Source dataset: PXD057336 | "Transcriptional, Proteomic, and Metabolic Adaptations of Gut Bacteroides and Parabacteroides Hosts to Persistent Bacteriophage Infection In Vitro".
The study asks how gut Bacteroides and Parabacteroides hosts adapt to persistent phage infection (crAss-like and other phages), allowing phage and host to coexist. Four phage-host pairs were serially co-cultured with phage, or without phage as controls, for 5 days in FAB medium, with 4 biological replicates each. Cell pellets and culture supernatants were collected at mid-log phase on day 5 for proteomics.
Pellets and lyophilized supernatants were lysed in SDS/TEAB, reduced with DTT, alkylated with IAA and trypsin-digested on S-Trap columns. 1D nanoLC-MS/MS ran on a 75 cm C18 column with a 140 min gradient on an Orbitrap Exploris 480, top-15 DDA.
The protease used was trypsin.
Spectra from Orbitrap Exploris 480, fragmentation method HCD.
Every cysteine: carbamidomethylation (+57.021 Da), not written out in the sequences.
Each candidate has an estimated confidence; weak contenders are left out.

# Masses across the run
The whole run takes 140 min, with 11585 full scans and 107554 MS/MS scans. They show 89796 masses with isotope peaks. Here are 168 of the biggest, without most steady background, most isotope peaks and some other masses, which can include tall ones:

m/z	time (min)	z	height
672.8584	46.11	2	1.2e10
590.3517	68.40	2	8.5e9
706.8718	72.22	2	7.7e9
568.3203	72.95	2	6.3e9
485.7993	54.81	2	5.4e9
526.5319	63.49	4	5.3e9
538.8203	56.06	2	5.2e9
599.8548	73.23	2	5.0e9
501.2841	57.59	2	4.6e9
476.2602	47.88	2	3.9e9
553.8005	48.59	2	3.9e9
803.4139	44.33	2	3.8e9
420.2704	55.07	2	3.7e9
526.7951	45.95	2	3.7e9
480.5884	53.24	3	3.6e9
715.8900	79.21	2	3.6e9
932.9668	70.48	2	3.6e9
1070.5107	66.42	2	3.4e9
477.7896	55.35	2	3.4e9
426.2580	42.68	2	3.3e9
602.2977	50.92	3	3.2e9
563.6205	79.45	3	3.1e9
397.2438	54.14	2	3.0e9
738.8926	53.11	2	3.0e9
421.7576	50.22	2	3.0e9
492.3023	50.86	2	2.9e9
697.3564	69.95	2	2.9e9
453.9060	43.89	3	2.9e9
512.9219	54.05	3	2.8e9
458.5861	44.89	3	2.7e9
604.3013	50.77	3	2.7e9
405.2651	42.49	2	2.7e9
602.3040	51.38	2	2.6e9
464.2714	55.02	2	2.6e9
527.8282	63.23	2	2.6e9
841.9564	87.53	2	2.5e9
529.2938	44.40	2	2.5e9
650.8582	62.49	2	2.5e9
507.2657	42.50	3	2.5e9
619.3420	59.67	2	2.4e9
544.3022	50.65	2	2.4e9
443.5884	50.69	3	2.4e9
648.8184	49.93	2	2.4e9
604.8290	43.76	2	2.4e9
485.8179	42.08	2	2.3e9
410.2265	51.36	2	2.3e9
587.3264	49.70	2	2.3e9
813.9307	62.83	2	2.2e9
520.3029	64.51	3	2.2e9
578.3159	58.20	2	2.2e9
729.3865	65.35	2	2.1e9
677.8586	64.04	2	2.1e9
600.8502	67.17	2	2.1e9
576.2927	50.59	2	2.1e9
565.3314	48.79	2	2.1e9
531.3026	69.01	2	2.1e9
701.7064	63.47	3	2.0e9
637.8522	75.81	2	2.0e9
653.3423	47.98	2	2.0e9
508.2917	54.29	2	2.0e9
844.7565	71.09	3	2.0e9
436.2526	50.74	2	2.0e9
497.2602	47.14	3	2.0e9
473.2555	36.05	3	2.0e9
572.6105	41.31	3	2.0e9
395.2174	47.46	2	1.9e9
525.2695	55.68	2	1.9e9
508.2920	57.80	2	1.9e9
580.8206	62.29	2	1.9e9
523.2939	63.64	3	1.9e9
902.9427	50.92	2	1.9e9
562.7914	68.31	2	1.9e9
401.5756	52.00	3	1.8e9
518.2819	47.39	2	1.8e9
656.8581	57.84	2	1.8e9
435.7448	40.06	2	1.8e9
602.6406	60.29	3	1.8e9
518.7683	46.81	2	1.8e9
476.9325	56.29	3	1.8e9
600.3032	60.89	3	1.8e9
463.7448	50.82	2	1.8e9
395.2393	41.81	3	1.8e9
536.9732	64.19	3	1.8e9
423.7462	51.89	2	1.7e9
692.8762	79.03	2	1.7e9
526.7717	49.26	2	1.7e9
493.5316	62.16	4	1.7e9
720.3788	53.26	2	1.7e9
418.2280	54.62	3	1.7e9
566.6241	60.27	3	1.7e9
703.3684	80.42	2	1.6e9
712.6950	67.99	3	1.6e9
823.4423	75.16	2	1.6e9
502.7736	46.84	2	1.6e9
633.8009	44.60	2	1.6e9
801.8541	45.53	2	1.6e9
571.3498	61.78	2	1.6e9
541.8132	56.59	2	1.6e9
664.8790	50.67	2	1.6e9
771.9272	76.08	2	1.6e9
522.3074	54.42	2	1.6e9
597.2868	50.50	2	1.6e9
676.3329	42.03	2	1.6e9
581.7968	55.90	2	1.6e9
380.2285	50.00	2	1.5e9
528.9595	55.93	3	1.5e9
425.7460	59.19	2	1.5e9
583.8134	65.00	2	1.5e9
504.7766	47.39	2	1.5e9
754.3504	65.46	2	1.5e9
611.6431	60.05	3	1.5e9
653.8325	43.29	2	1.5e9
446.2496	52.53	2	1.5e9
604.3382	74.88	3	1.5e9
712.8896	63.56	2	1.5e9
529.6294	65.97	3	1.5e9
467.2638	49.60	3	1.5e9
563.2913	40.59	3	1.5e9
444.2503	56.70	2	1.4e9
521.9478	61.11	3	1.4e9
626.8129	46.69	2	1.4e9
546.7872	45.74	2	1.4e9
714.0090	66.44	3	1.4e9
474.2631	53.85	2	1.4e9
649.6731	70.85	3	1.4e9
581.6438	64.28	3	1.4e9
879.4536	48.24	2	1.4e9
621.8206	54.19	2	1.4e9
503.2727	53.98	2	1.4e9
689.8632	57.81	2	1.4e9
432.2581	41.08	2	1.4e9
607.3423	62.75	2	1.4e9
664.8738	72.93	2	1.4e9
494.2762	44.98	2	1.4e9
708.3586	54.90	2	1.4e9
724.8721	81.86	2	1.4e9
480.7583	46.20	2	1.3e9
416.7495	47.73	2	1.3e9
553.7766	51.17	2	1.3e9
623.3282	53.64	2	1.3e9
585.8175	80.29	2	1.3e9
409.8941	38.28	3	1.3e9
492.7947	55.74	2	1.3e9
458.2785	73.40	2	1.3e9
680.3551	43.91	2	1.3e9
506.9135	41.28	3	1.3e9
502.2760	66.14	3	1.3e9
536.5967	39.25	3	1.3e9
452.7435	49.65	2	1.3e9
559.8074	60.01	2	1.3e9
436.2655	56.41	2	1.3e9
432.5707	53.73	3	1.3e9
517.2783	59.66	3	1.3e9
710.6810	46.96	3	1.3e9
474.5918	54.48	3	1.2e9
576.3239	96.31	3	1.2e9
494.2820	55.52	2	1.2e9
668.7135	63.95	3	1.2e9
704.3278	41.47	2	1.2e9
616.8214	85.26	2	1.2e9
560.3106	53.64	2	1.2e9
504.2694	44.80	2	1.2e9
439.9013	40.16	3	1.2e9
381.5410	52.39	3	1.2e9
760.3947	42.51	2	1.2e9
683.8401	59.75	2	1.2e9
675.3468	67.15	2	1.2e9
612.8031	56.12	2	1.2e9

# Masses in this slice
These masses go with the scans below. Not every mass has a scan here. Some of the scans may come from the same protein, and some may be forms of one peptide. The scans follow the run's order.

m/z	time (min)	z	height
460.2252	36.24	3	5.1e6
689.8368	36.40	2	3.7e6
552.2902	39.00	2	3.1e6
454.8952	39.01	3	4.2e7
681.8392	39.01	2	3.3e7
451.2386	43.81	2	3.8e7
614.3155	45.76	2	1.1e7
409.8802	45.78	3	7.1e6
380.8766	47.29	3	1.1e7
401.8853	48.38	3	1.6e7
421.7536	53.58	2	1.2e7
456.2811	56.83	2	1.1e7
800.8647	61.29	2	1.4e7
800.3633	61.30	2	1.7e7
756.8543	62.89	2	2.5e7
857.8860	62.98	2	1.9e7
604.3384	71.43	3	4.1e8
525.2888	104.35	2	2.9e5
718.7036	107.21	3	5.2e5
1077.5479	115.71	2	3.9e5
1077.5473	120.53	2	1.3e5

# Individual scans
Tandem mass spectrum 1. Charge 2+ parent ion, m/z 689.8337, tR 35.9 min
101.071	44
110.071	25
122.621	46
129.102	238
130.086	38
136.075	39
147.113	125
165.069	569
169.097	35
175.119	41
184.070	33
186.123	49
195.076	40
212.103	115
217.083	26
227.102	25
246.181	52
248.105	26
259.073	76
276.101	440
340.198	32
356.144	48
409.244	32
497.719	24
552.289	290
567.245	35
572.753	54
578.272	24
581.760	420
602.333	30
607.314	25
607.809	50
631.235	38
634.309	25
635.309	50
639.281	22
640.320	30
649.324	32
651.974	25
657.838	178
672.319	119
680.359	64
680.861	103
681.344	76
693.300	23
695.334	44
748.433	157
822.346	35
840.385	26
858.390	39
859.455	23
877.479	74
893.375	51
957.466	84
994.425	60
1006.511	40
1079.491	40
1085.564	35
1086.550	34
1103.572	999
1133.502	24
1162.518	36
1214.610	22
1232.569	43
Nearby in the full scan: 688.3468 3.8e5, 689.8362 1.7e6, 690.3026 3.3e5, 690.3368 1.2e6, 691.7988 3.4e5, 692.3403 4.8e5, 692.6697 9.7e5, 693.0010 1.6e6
First choice: M[Oxidation]QPEEPNKYVK (prob. 0.99)
Peaks accounted for:
101.071	immonium Q
129.102	y1-H2O
130.086	y1-NH3
136.075	immonium Y
147.113	y1
212.103	b2-CH4SO
227.102	PE internal
246.181	y2
248.105	a2
259.073	b2-NH3
276.101	b2
340.198	PNK internal
356.144	PEE internal
409.244	y3
552.289	y9 2+
567.245	b9 2+
602.333	PNKYV internal
607.314	y10-H2O 2+
607.809	y10-NH3 2+
631.235	b5
657.838	prec-CH4SO 2+
695.334	PEEPNK internal
748.433	y6
859.455	y7-H2O
877.479	y7
1006.511	y8
1085.564	y9-H2O
1086.550	y9-NH3
1103.572	y9
1133.502	b9
1214.610	y10-NH3
1232.569	b10

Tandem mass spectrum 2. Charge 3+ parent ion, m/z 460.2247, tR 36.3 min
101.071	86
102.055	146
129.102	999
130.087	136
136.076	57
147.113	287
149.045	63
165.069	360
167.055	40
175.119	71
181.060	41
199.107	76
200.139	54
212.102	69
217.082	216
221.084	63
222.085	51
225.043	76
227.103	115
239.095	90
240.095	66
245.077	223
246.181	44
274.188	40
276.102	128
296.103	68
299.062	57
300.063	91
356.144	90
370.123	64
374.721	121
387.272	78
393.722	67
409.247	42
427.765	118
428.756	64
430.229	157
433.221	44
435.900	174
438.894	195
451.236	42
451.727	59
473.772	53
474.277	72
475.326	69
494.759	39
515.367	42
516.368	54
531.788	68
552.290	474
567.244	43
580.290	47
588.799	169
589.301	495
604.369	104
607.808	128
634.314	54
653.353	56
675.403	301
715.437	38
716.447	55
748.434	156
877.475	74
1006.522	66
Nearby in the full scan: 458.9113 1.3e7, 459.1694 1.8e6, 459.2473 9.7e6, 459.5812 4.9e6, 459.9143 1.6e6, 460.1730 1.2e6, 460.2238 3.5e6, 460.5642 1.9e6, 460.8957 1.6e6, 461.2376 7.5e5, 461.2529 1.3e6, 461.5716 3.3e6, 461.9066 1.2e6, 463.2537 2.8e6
Same neutral mass as scan 1, in a different charge state and at about the same time. Shared peaks include scan 1's b9 2+, y1, y2, y3, y6, y7, y8 and y9 2+.
First choice: M[Oxidation]QPEEPNKYVK (prob. 0.99)
Peaks accounted for:
101.071	immonium Q
102.055	immonium E
129.102	y1-H2O
130.087	y1-NH3
136.076	immonium Y
147.113	y1
212.102	b2-CH4SO
246.181	y2
276.102	b2
356.144	PEE internal
374.721	y6 2+
409.247	y3
438.894	prec-CH4SO 3+
494.759	y8-H2O 2+
552.290	y9 2+
567.244	b9 2+
607.808	y10-NH3 2+
748.434	y6
877.475	y7
1006.522	y8

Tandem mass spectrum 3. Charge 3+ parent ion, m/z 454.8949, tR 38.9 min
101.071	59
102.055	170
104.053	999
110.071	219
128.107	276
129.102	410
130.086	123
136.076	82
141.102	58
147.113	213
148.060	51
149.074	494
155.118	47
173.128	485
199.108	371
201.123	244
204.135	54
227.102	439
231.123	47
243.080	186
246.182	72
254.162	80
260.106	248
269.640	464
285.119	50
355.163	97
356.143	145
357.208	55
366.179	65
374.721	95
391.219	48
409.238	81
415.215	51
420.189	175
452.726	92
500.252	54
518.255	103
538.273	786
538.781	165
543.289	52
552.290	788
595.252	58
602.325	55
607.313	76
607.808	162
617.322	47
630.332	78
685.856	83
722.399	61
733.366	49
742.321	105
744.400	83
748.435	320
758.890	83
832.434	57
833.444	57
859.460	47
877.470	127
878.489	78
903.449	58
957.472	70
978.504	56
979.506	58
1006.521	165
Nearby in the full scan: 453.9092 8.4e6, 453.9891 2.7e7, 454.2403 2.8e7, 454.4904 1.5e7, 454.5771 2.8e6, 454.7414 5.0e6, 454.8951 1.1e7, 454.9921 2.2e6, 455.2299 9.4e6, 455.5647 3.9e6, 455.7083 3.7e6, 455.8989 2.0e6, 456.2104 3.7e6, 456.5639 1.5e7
Relative to scan 2, this peptide measures about 15.99 Da lighter. Shared peaks include scan 2's y1, y2, y6, y6 2+, y7, y8 and y9 2+. Moved by the same mass: scan 2's b2 to 260.106.
First choice: MQPEEPNKYVK (prob. 0.99)
Peaks accounted for:
101.071	immonium Q
102.055	immonium E
104.053	immonium M
129.102	y1-H2O
130.086	y1-NH3
136.076	immonium Y
147.113	y1
243.080	b2-NH3
246.182	y2
260.106	b2
355.163	QPE internal
356.143	PEE internal
374.721	y6 2+
543.289	y9-H2O 2+
552.290	y9 2+
602.325	PNKYV internal
607.313	y10-H2O 2+
607.808	y10-NH3 2+
748.435	y6
859.460	y7-H2O
877.470	y7
1006.521	y8

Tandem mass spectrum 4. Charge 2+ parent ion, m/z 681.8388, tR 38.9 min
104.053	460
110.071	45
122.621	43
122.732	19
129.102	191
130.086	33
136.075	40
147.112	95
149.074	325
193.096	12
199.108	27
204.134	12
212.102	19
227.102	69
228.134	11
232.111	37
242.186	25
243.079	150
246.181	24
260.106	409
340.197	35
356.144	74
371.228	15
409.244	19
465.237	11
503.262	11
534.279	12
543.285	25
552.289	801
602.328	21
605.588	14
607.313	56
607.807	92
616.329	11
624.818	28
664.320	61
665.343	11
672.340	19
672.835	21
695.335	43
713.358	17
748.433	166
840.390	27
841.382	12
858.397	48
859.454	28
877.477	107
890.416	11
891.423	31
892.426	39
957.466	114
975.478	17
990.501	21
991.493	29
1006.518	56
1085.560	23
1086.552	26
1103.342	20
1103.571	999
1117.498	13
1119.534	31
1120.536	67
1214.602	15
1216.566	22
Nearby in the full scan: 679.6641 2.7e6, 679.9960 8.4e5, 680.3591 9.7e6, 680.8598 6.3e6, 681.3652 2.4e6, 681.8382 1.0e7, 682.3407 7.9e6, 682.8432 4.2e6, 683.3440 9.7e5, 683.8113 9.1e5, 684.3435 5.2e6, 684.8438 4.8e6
The same neutral mass as scan 3, at another charge and at about the same time. Shared peaks include that scan's b2, y1, y2, y6, y7, y8 and y9 2+.
First choice: MQPEEPNKYVK (prob. 0.99)
Peaks accounted for:
104.053	immonium M
129.102	y1-H2O
130.086	y1-NH3
136.075	immonium Y
147.112	y1
199.108	PE-CO internal
212.102	PN internal
227.102	PE internal
232.111	a2
243.079	b2-NH3
246.181	y2
260.106	b2
340.197	PNK internal
356.144	PEE internal
409.244	y3
503.262	PNKY internal
543.285	y9-H2O 2+
552.289	y9 2+
602.328	PNKYV internal
607.313	y10-H2O 2+
607.807	y10-NH3 2+
672.835	prec-H2O 2+
695.335	PEEPNK internal
748.433	y6
877.477	y7
1006.518	y8
1085.560	y9-H2O
1086.552	y9-NH3
1103.571	y9
1117.498	b9
1214.602	y10-NH3
1216.566	b10

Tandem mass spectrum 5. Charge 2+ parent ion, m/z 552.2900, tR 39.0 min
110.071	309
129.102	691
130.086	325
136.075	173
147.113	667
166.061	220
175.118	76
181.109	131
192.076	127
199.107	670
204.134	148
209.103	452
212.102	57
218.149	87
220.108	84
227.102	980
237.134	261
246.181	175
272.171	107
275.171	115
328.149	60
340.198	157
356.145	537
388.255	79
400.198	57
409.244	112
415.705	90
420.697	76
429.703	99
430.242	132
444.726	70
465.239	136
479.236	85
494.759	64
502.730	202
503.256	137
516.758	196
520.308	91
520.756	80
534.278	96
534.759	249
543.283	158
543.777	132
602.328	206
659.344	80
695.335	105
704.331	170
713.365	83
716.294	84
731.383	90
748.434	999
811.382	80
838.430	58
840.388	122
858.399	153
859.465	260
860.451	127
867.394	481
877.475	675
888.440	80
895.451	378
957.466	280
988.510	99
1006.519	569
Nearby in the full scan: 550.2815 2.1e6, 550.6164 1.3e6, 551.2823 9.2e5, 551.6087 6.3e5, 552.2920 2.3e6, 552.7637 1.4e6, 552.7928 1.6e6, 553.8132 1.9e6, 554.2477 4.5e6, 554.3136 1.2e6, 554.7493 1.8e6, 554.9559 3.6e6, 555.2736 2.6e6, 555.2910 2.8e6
Relative to scan 3, the neutral mass is about 259.10 Da lighter. The two peak together, so the shorter may have broken off the longer in the ion source. Shared peaks include that scan's y1, y2, y6, y7 and y8.
First choice: PEEPNKYVK (prob. 0.99)
Peaks accounted for:
129.102	y1-H2O
130.086	y1-NH3
136.075	immonium Y
147.113	y1
199.107	a2
212.102	PN internal
227.102	b2
246.181	y2
328.149	a3
340.198	PNK internal
356.145	b3
409.244	y3
420.697	b7-H2O 2+
429.703	b7 2+
479.236	b8 2+
494.759	y8-H2O 2+
520.308	y4-NH3
543.283	prec-H2O 2+
543.777	prec-NH3 2+
602.328	PNKYV internal
695.335	b6
748.434	y6
840.388	b7-H2O
858.399	b7
859.465	y7-H2O
860.451	y7-NH3
877.475	y7
957.466	b8
988.510	y8-H2O
1006.519	y8

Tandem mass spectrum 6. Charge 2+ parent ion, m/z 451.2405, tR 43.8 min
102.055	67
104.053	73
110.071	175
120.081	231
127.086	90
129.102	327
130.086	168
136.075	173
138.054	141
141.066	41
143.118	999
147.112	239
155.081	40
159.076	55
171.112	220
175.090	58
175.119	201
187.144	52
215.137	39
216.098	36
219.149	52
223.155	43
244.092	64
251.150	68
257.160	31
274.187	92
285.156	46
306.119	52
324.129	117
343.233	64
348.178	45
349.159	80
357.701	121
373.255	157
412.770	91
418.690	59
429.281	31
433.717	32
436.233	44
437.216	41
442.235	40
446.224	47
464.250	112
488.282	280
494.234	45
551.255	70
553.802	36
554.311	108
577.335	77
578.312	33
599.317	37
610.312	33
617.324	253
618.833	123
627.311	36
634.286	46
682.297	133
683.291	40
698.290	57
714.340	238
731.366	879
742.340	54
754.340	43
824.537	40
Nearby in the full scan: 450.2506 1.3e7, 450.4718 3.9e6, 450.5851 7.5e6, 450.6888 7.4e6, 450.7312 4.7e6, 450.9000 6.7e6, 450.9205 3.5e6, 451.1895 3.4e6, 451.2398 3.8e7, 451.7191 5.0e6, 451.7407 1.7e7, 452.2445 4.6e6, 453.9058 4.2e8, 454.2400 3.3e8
First choice: GLNEDVVR (prob. 0.99)
Peaks accounted for:
102.055	immonium E
143.118	a2
171.112	b2
175.119	y1
216.098	NE-CO internal
244.092	NE internal
257.160	a3
274.187	y2
285.156	b3
373.255	y3
442.235	prec-H2O 2+
488.282	y4
599.317	y5-H2O
617.324	y5
714.340	y6-NH3
731.366	y6

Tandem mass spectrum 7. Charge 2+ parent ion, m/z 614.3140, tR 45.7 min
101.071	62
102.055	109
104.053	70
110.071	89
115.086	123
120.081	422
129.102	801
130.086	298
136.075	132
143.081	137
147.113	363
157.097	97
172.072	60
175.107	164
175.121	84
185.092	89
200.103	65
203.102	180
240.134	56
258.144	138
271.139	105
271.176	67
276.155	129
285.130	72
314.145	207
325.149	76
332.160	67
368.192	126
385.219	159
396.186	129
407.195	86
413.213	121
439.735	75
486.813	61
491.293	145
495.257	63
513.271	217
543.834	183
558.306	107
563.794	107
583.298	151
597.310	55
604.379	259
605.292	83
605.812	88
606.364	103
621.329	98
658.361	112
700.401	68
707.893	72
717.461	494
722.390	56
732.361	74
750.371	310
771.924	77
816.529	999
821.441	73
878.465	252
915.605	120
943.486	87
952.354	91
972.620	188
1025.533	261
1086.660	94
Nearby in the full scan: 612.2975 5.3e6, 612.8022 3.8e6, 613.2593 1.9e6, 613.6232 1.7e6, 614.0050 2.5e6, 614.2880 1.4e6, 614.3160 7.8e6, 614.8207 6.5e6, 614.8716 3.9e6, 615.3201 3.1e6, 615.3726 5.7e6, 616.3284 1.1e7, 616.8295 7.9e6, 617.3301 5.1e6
First choice: TTFKETLMEK (prob. 0.90)
Peaks accounted for:
102.055	immonium E
104.053	immonium M
120.081	immonium F
129.102	y1-H2O
130.086	y1-NH3
147.113	y1
175.107	a2
185.092	b2-H2O
203.102	b2
258.144	y2-H2O
276.155	y2
332.160	b3-H2O
407.195	y3
439.735	y7 2+
513.271	y8 2+
563.794	y9 2+
621.329	y5
732.361	y6-H2O
750.371	y6
821.441	b7
878.465	y7
1025.533	y8
Apparently also in the isolation window: AANGVVILTSKR, charge 2, m/z 614.87; its peaks: b2 143.081, y1 175.121, b4 314.145, b5 413.213, y4 491.293, y5 604.379, y6 717.461, y7 816.529, y9 972.620, y10 1086.660

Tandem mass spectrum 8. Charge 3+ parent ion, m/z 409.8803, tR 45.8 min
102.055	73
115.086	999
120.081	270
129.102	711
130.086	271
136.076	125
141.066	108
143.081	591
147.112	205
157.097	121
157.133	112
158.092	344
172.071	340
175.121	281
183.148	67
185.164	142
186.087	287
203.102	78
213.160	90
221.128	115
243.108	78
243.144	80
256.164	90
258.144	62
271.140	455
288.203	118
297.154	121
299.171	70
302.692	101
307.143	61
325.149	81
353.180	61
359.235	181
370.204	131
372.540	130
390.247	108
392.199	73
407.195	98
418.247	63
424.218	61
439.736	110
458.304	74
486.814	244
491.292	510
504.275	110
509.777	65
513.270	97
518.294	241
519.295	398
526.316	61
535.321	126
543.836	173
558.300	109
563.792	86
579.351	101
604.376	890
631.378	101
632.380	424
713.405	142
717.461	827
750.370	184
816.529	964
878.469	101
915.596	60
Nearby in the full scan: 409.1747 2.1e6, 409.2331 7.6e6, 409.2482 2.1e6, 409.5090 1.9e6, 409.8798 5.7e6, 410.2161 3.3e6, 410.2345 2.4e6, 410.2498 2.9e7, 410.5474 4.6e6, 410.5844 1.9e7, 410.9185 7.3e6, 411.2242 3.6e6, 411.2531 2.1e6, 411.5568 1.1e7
Same neutral mass as scan 7, at another charge and at about the same time. Recurring here: that scan's b2, y1, y3, y6, y7, y7 2+, y8 2+ and y9 2+.
First choice: TTFKETLMEK (prob. 0.90)
Peaks accounted for:
102.055	immonium E
120.081	immonium F
129.102	y1-H2O
130.086	y1-NH3
147.112	y1
203.102	b2
258.144	y2-H2O
407.195	y3
439.736	y7 2+
513.270	y8 2+
563.792	y9 2+
750.370	y6
878.469	y7
Apparently also in the isolation window: AANGVVILTSKR, charge 3, m/z 410.25; its peaks: b2 143.081, y3 390.247, y4 491.292, y5 604.376, y6 717.461, y7 816.529, y8 915.596

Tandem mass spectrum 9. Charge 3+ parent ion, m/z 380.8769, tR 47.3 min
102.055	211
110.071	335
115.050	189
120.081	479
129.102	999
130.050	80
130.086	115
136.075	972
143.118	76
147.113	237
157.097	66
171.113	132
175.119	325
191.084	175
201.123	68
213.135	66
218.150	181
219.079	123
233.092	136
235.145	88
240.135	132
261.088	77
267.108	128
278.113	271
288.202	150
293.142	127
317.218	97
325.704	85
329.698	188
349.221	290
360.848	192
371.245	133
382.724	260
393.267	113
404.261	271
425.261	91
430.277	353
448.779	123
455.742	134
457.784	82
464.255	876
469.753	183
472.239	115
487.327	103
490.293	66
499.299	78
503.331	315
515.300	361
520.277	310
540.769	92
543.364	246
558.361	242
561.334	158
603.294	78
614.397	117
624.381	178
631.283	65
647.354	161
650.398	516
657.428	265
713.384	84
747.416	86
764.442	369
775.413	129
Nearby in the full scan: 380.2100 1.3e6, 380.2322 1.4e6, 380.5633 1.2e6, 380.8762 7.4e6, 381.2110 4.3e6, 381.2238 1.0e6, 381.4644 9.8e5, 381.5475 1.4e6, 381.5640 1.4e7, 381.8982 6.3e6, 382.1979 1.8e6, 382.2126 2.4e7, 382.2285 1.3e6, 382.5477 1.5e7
First choice: GGVYNFVTKR (prob. 0.99)
Peaks accounted for:
115.050	b2
120.081	immonium F
136.075	immonium Y
175.119	y1
325.704	y5 2+
382.724	y6 2+
404.261	y3
455.742	y7-NH3 2+
464.255	y7 2+
503.331	y4
650.398	y5
747.416	y6-NH3
764.442	y6

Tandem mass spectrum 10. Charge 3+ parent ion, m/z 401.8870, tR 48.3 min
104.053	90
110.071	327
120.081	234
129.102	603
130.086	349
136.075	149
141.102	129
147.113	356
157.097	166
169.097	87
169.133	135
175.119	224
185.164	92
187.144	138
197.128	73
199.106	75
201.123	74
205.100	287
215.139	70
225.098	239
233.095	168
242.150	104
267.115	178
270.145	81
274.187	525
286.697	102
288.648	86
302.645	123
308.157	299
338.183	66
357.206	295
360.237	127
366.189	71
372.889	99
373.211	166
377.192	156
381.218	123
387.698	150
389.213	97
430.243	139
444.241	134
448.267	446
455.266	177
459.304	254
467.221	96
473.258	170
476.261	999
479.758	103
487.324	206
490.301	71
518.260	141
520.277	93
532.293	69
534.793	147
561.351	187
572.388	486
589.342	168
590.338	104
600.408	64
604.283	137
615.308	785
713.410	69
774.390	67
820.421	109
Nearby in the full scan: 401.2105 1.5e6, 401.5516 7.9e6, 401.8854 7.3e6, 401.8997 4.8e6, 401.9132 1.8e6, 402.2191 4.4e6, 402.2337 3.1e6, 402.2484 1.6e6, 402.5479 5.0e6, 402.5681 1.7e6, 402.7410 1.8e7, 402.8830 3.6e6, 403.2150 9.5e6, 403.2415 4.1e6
First choice: RGYVIPEDVR (prob. 0.98)
Peaks accounted for:
136.075	immonium Y
175.119	y1
274.187	y2
308.157	y5 2+
377.192	b3
389.213	y3
448.267	a4
476.261	b4
518.260	y4
561.351	a5
589.342	b5
615.308	y5

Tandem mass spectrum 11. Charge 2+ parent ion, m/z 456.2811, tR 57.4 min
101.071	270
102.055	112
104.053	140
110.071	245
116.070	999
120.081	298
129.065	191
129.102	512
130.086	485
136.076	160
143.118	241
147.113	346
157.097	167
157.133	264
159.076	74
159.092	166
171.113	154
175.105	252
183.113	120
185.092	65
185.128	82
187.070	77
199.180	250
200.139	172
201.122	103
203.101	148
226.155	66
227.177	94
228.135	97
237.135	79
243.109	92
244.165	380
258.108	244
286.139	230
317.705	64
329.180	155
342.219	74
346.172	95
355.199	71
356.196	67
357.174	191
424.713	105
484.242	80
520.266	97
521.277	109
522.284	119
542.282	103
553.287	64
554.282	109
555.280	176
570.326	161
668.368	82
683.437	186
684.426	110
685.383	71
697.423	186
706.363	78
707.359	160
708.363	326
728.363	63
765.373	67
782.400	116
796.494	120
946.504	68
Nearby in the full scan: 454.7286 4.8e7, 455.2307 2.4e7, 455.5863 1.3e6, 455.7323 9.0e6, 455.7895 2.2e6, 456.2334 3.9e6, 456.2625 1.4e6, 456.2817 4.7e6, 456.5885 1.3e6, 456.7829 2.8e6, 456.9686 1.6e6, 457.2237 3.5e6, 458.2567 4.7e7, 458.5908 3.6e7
First choice: ILNKVEVP (prob. 0.90)
Peaks accounted for:
102.055	immonium E
116.070	y1
199.180	a2
226.155	b4-H2O 2+
227.177	b2
668.368	y6-NH3
685.383	y6
697.423	b6
796.494	b7

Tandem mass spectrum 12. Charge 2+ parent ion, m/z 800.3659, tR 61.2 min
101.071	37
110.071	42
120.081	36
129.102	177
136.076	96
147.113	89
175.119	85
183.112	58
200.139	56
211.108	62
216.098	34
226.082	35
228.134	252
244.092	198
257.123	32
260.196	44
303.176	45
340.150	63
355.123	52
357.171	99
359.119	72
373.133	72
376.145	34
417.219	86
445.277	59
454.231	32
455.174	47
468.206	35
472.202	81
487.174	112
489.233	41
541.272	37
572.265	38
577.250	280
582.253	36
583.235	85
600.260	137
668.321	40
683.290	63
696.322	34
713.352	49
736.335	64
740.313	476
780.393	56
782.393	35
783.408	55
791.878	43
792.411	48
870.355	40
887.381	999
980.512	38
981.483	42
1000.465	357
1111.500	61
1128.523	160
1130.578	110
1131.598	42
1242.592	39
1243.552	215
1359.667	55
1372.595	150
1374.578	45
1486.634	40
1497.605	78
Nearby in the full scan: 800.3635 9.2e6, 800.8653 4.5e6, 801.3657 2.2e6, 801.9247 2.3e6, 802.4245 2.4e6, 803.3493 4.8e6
First choice: INEDQIFYCNQR (prob. 0.99)
Peaks accounted for:
101.071	immonium Q
120.081	immonium F
136.076	immonium Y
175.119	y1
200.139	a2
211.108	b2-NH3
216.098	NE-CO internal
226.082	NE-H2O internal
228.134	b2
244.092	NE internal
303.176	y2
340.150	b3-NH3
355.123	EDQ-H2O internal
359.119	NED internal
373.133	EDQ internal
417.219	y3
455.174	b4-NH3
472.202	b4
487.174	NEDQ internal
572.265	a5
577.250	y4
582.253	b5-H2O
583.235	b5-NH3
600.260	b5
696.322	b6-NH3
713.352	b6
740.313	y5
870.355	y6-NH3
887.381	y6
1000.465	y7
1111.500	y8-NH3
1128.523	y8
1243.552	y9
1372.595	y10
1486.634	y11

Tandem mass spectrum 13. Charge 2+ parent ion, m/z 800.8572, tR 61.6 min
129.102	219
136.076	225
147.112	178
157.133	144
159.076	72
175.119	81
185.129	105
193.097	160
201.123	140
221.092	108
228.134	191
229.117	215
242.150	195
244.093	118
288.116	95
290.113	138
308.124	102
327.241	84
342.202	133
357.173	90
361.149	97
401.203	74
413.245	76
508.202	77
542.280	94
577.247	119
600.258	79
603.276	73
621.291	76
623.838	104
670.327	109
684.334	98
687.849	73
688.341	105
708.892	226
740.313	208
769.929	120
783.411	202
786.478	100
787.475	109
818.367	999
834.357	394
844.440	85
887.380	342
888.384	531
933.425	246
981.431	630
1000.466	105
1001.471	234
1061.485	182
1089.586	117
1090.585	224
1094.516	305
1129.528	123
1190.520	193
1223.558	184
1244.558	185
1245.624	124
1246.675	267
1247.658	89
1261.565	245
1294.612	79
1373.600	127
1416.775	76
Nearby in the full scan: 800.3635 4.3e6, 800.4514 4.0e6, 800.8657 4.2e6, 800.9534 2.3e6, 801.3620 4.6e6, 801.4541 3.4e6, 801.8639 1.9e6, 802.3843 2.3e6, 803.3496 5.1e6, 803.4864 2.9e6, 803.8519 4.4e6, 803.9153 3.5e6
Compared with scan 12, this peptide measures about 0.98 Da heavier. Shared peaks include that scan's b2, y1, y4, y5, y6 and y7. Moved by the same mass: scan 12's y8 to 1129.528, y9 to 1244.558, y10 to 1373.600.
First choice: INEDQ[Deamidated]IFYCNQR (prob. 0.55); alternatively INEDQIFYCNQR via the M+1 peak (prob. 0.20); alternatively IN[Deamidated]EDQIFYCNQR (prob. 0.15)
Peaks accounted for under the best match:
136.076	immonium Y
175.119	y1
228.134	b2
357.173	b3
577.247	y4
740.313	y5
887.380	y6
1000.466	y7
1129.528	y8
1244.558	y9
1373.600	y10

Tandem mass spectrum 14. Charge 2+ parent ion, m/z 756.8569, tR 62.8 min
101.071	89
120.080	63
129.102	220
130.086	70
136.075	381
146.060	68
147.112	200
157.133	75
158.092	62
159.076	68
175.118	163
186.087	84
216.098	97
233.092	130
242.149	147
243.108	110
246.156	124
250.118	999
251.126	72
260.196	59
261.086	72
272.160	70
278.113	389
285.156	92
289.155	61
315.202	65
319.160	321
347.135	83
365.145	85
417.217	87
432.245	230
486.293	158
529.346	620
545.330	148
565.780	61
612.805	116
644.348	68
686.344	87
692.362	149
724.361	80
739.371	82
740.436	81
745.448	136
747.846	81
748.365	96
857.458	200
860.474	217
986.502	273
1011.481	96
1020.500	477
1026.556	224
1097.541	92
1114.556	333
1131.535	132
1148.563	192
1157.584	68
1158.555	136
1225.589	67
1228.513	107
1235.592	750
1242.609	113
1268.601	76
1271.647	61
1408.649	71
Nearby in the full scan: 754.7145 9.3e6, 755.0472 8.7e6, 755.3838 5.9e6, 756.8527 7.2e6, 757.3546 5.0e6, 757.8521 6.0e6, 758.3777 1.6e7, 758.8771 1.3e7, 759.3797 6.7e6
First choice: NYSQCDSLLLGDK (prob. 0.99)
Peaks accounted for:
101.071	immonium Q
129.102	y1-H2O
130.086	y1-NH3
136.075	immonium Y
147.112	y1
216.098	SQ internal
250.118	a2
261.086	b2-NH3
278.113	b2
319.160	y3
347.135	b3-H2O
365.145	b3
432.245	y4
545.330	y5
565.780	y10-H2O 2+
745.448	y7
747.846	prec-H2O 2+
860.474	y8
1020.500	y9
1131.535	y10-NH3
1148.563	y10
1235.592	y11

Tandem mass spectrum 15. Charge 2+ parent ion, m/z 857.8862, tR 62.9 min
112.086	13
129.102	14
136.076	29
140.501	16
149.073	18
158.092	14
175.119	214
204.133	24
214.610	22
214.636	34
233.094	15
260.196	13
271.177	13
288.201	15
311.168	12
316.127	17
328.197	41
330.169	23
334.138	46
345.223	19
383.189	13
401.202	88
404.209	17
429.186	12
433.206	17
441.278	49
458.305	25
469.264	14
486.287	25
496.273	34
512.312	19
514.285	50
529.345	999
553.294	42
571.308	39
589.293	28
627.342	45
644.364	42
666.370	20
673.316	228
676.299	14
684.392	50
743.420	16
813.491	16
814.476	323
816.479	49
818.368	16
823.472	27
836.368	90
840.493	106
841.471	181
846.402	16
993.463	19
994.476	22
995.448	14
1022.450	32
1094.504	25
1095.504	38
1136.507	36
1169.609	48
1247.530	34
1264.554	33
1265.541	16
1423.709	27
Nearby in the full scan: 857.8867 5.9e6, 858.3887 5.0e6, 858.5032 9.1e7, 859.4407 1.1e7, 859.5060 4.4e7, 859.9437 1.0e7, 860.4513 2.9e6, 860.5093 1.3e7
First choice: YSTVQNWYPGDAEGK (prob. 0.99)
Peaks accounted for:
129.102	y1-H2O
136.076	immonium Y
204.133	y2
233.094	b2-H2O
334.138	b3-H2O
404.209	y4
433.206	b4-H2O
673.316	y7
676.299	b6-NH3
818.368	y8-H2O
836.368	y8
1022.450	y9
1136.507	y10
1247.530	y11-NH3
1264.554	y11

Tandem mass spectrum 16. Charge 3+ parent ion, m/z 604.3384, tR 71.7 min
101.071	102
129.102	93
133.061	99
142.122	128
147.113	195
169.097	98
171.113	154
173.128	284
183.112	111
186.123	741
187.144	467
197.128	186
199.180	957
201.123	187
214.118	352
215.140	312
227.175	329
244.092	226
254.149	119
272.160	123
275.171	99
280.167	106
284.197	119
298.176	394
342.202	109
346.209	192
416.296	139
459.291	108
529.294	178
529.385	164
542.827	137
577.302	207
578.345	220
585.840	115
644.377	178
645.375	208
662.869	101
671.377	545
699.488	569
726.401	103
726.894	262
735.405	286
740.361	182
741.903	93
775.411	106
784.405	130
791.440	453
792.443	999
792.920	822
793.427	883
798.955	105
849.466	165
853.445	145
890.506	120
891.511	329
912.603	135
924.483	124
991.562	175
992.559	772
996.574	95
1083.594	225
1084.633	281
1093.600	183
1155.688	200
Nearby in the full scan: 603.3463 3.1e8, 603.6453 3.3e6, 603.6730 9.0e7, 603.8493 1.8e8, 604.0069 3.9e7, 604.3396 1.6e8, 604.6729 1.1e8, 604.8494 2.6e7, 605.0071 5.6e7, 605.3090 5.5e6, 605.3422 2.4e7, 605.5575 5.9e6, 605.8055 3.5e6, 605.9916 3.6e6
First choice: none found
Some peaks fit a peptide that may have been co-isolated: LTTVFNALAQK, charge 2, m/z 603.34; its peaks: y1 147.113, b2 215.140, y2 275.171, y3 346.209, y4 459.291, y6 644.377, y7 791.440, y8 890.506, y9 991.562

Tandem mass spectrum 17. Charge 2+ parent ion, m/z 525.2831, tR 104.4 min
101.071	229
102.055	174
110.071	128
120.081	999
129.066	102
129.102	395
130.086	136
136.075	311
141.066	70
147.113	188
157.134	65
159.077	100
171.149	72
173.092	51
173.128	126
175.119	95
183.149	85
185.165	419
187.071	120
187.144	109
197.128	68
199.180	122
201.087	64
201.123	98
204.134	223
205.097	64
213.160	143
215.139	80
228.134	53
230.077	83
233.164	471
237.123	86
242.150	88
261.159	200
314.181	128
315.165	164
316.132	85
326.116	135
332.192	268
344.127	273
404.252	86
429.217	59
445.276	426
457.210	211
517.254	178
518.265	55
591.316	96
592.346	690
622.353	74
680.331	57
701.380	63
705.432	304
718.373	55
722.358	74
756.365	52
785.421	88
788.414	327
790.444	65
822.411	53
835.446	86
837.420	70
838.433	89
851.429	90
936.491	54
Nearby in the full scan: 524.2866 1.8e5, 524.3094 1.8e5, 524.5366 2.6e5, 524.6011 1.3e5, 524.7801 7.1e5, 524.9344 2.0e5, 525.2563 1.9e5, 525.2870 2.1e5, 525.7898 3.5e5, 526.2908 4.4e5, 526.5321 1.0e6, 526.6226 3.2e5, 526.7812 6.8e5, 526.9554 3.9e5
First choice: unidentified

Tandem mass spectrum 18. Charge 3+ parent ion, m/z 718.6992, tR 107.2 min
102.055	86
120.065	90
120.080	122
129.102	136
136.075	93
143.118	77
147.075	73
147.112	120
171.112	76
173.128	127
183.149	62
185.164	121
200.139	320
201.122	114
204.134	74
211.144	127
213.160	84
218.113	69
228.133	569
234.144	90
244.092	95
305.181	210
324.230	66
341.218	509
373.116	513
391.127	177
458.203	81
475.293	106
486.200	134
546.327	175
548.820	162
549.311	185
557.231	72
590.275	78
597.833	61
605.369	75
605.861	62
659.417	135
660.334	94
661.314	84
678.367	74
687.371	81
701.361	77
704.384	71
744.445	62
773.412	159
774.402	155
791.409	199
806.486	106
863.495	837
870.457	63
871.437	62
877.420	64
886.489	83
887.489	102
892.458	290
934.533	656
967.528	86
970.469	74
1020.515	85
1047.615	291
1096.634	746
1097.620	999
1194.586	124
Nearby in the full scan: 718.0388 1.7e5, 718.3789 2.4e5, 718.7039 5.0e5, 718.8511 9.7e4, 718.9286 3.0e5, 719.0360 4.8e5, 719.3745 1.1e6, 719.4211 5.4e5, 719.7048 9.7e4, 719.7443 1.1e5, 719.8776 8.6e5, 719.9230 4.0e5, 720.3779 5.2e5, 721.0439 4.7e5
First choice: IGLTYEAEASNLTSDEIISK (prob. 0.90)
Peaks accounted for:
102.055	immonium E
129.102	y1-H2O
136.075	immonium Y
143.118	a2
147.112	y1
171.112	b2
234.144	y2
704.384	y6
791.409	y7
877.420	b8
892.458	y8
Apparently also in the isolation window: ENM[Oxidation]LAGFIAGITGK, charge 2, m/z 719.37; its peaks: y2 204.134, b2 244.092, y3 305.181, b3 391.127, y9 863.495, y10 934.533, y11 1047.615

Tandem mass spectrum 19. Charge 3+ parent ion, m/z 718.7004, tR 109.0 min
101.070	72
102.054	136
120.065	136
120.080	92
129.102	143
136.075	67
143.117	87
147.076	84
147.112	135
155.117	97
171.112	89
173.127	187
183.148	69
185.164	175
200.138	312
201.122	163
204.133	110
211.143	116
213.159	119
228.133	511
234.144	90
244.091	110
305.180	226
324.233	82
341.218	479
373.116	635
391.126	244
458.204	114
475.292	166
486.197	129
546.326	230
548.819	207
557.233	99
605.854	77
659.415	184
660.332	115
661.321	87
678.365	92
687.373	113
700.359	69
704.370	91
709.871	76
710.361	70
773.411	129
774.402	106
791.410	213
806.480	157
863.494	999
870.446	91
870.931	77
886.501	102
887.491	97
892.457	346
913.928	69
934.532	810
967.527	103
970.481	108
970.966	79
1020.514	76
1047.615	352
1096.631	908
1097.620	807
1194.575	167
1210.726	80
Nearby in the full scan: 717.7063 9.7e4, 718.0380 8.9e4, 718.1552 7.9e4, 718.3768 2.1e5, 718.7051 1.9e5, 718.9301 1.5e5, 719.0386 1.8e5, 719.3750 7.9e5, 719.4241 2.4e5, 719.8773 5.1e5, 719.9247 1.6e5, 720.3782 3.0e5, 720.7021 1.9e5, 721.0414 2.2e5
Same precursor as scan 18, but 2 min later. The peaks in common include scan 18's b2, y1, y2, y7 and y8.
First choice: IGLTYEAEASNLTSDEIISK (prob. 0.90)
Peaks accounted for:
102.054	immonium E
129.102	y1-H2O
136.075	immonium Y
143.117	a2
147.112	y1
171.112	b2
234.144	y2
791.410	y7
892.457	y8
Apparently also in the isolation window: ENM[Oxidation]LAGFIAGITGK, charge 2, m/z 719.38; its peaks: y2 204.133, b2 244.091, y3 305.180, b3 391.126, y6 546.326, y9 863.494, y10 934.532, y11 1047.615

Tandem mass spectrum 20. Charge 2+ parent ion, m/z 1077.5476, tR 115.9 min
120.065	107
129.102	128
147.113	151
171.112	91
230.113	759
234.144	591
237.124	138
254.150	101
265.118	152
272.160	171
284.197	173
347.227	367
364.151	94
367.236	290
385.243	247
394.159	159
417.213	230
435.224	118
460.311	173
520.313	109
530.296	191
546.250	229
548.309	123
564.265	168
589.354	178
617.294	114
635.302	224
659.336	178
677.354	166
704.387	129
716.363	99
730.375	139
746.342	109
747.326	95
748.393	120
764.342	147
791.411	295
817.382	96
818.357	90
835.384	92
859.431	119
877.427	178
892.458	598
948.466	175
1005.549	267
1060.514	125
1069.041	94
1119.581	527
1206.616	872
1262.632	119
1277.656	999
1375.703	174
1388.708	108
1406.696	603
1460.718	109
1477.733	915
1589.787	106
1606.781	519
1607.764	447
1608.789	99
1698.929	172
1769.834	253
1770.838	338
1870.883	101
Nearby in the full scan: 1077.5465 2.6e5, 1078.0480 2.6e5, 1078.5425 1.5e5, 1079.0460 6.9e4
The same neutral mass as scan 19, at another charge, but 7 min later. The peaks in common include that scan's b2, y1, y2, y7 and y8.
First choice: IGLTYEAEASNLTSDEIISK (prob. 0.99)
Peaks accounted for:
129.102	y1-H2O
147.113	y1
171.112	b2
234.144	y2
237.124	TY-CO internal
254.150	GLT-H2O internal
265.118	TY internal
272.160	GLT internal
284.197	b3
347.227	y3
364.151	YEA internal
367.236	b4-H2O
385.243	b4
394.159	TYE internal
435.224	GLTY internal
460.311	y4
520.313	a5
530.296	b5-H2O
548.309	b5
589.354	y5
659.336	b6-H2O
677.354	b6
704.387	y6
730.375	b7-H2O
748.393	b7
791.411	y7
877.427	b8
892.458	y8
948.466	b9
1005.549	y9
1069.041	prec-NH3 2+
1119.581	y10
1206.616	y11
1262.632	b12
1277.656	y12
1406.696	y13
1460.718	y14-NH3
1477.733	y14
1606.781	y15
1769.834	y16
1770.838	y16 iso1
1870.883	y17

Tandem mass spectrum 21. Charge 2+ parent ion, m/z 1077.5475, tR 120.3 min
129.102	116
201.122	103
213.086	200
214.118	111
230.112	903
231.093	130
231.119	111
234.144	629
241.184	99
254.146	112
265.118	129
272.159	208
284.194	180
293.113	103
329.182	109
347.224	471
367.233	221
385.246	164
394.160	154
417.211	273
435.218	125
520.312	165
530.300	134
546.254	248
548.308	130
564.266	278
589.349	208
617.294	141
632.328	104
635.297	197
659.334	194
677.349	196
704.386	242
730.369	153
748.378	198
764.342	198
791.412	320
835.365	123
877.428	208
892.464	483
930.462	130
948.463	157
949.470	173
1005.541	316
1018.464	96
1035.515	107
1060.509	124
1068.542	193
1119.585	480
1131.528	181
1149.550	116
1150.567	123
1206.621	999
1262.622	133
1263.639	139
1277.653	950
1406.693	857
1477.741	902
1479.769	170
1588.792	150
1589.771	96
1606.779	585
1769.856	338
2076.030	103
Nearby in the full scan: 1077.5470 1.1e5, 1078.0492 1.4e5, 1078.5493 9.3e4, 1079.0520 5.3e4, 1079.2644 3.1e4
Same precursor as scan 20, but 4 min later. Recurring here: scan 20's y9, y10, y11, y12, y13, y14, y15 and y16.
First choice: IGLTYEAEASNLTSDEIISK (prob. 0.99)
Peaks accounted for:
129.102	y1-H2O
201.122	IS internal
234.144	y2
265.118	TY internal
272.159	GLT internal
284.194	b3
293.113	YE internal
329.182	NLT internal
347.224	y3
367.233	b4-H2O
385.246	b4
394.160	TYE internal
520.312	a5
530.300	b5-H2O
548.308	b5
589.349	y5
659.334	b6-H2O
677.349	b6
704.386	y6
730.369	b7-H2O
748.378	b7
791.412	y7
877.428	b8
892.464	y8
930.462	b9-H2O
948.463	b9
949.470	b9 iso1
1005.541	y9
1035.515	b10
1068.542	prec-H2O 2+
1119.585	y10
1131.528	b11-H2O
1149.550	b11
1206.621	y11
1262.622	b12
1277.653	y12
1406.693	y13
1477.741	y14
1588.792	y15-H2O
1589.771	y15-NH3
1606.779	y15
1769.856	y16

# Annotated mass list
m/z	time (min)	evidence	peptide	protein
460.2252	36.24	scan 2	M[Oxidation]QPEEPNKYVK	sufB
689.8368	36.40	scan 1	M[Oxidation]QPEEPNKYVK	sufB
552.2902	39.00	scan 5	PEEPNKYVK	sufB
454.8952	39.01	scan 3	MQPEEPNKYVK	sufB
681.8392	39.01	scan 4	MQPEEPNKYVK	sufB
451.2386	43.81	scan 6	GLNEDVVR	sufB
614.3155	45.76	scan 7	TTFKETLMEK	sufB
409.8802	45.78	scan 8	TTFKETLMEK	sufB
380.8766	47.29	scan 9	GGVYNFVTKR	sufB
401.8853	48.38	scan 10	RGYVIPEDVR	ATPase (A0A3E4L0T1)
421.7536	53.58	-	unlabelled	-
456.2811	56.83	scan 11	ILNKVEVP	ATPase (A0A3E4L0T1)
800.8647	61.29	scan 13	INEDQ[Deamidated]IFYCNQR (modification uncertain)	sufB
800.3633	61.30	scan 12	INEDQIFYCNQR	sufB
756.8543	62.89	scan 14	NYSQCDSLLLGDK	sufB
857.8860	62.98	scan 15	YSTVQNWYPGDAEGK	sufB
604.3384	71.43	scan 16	unlabelled	-
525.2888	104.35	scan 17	unlabelled	-
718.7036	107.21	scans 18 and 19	IGLTYEAEASNLTSDEIISK	ATPase (A0A3E4L0T1)
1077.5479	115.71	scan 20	IGLTYEAEASNLTSDEIISK	ATPase (A0A3E4L0T1)
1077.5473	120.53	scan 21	IGLTYEAEASNLTSDEIISK	ATPase (A0A3E4L0T1)

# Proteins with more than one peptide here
- Scans 1, 2, 3, 4, 5, 6, 7, 8, 9, 12, 13, 14 and 15: 8 peptides of FeS cluster assembly protein SufB (sufB, A0A6N2X1N8, Bacteroides intestinalis). These scans cover residues 1-11, 34-41, 142-151, 270-294, 391-403 and 430-441 of its 485 residues.
- Scans 10, 11, 18, 19, 20 and 21: 3 peptides of ATPase (DWX27_05525, A0A3E4L0T1, Bacteroides intestinalis). These scans cover residues 284-293 and 304-331 of its 331 residues.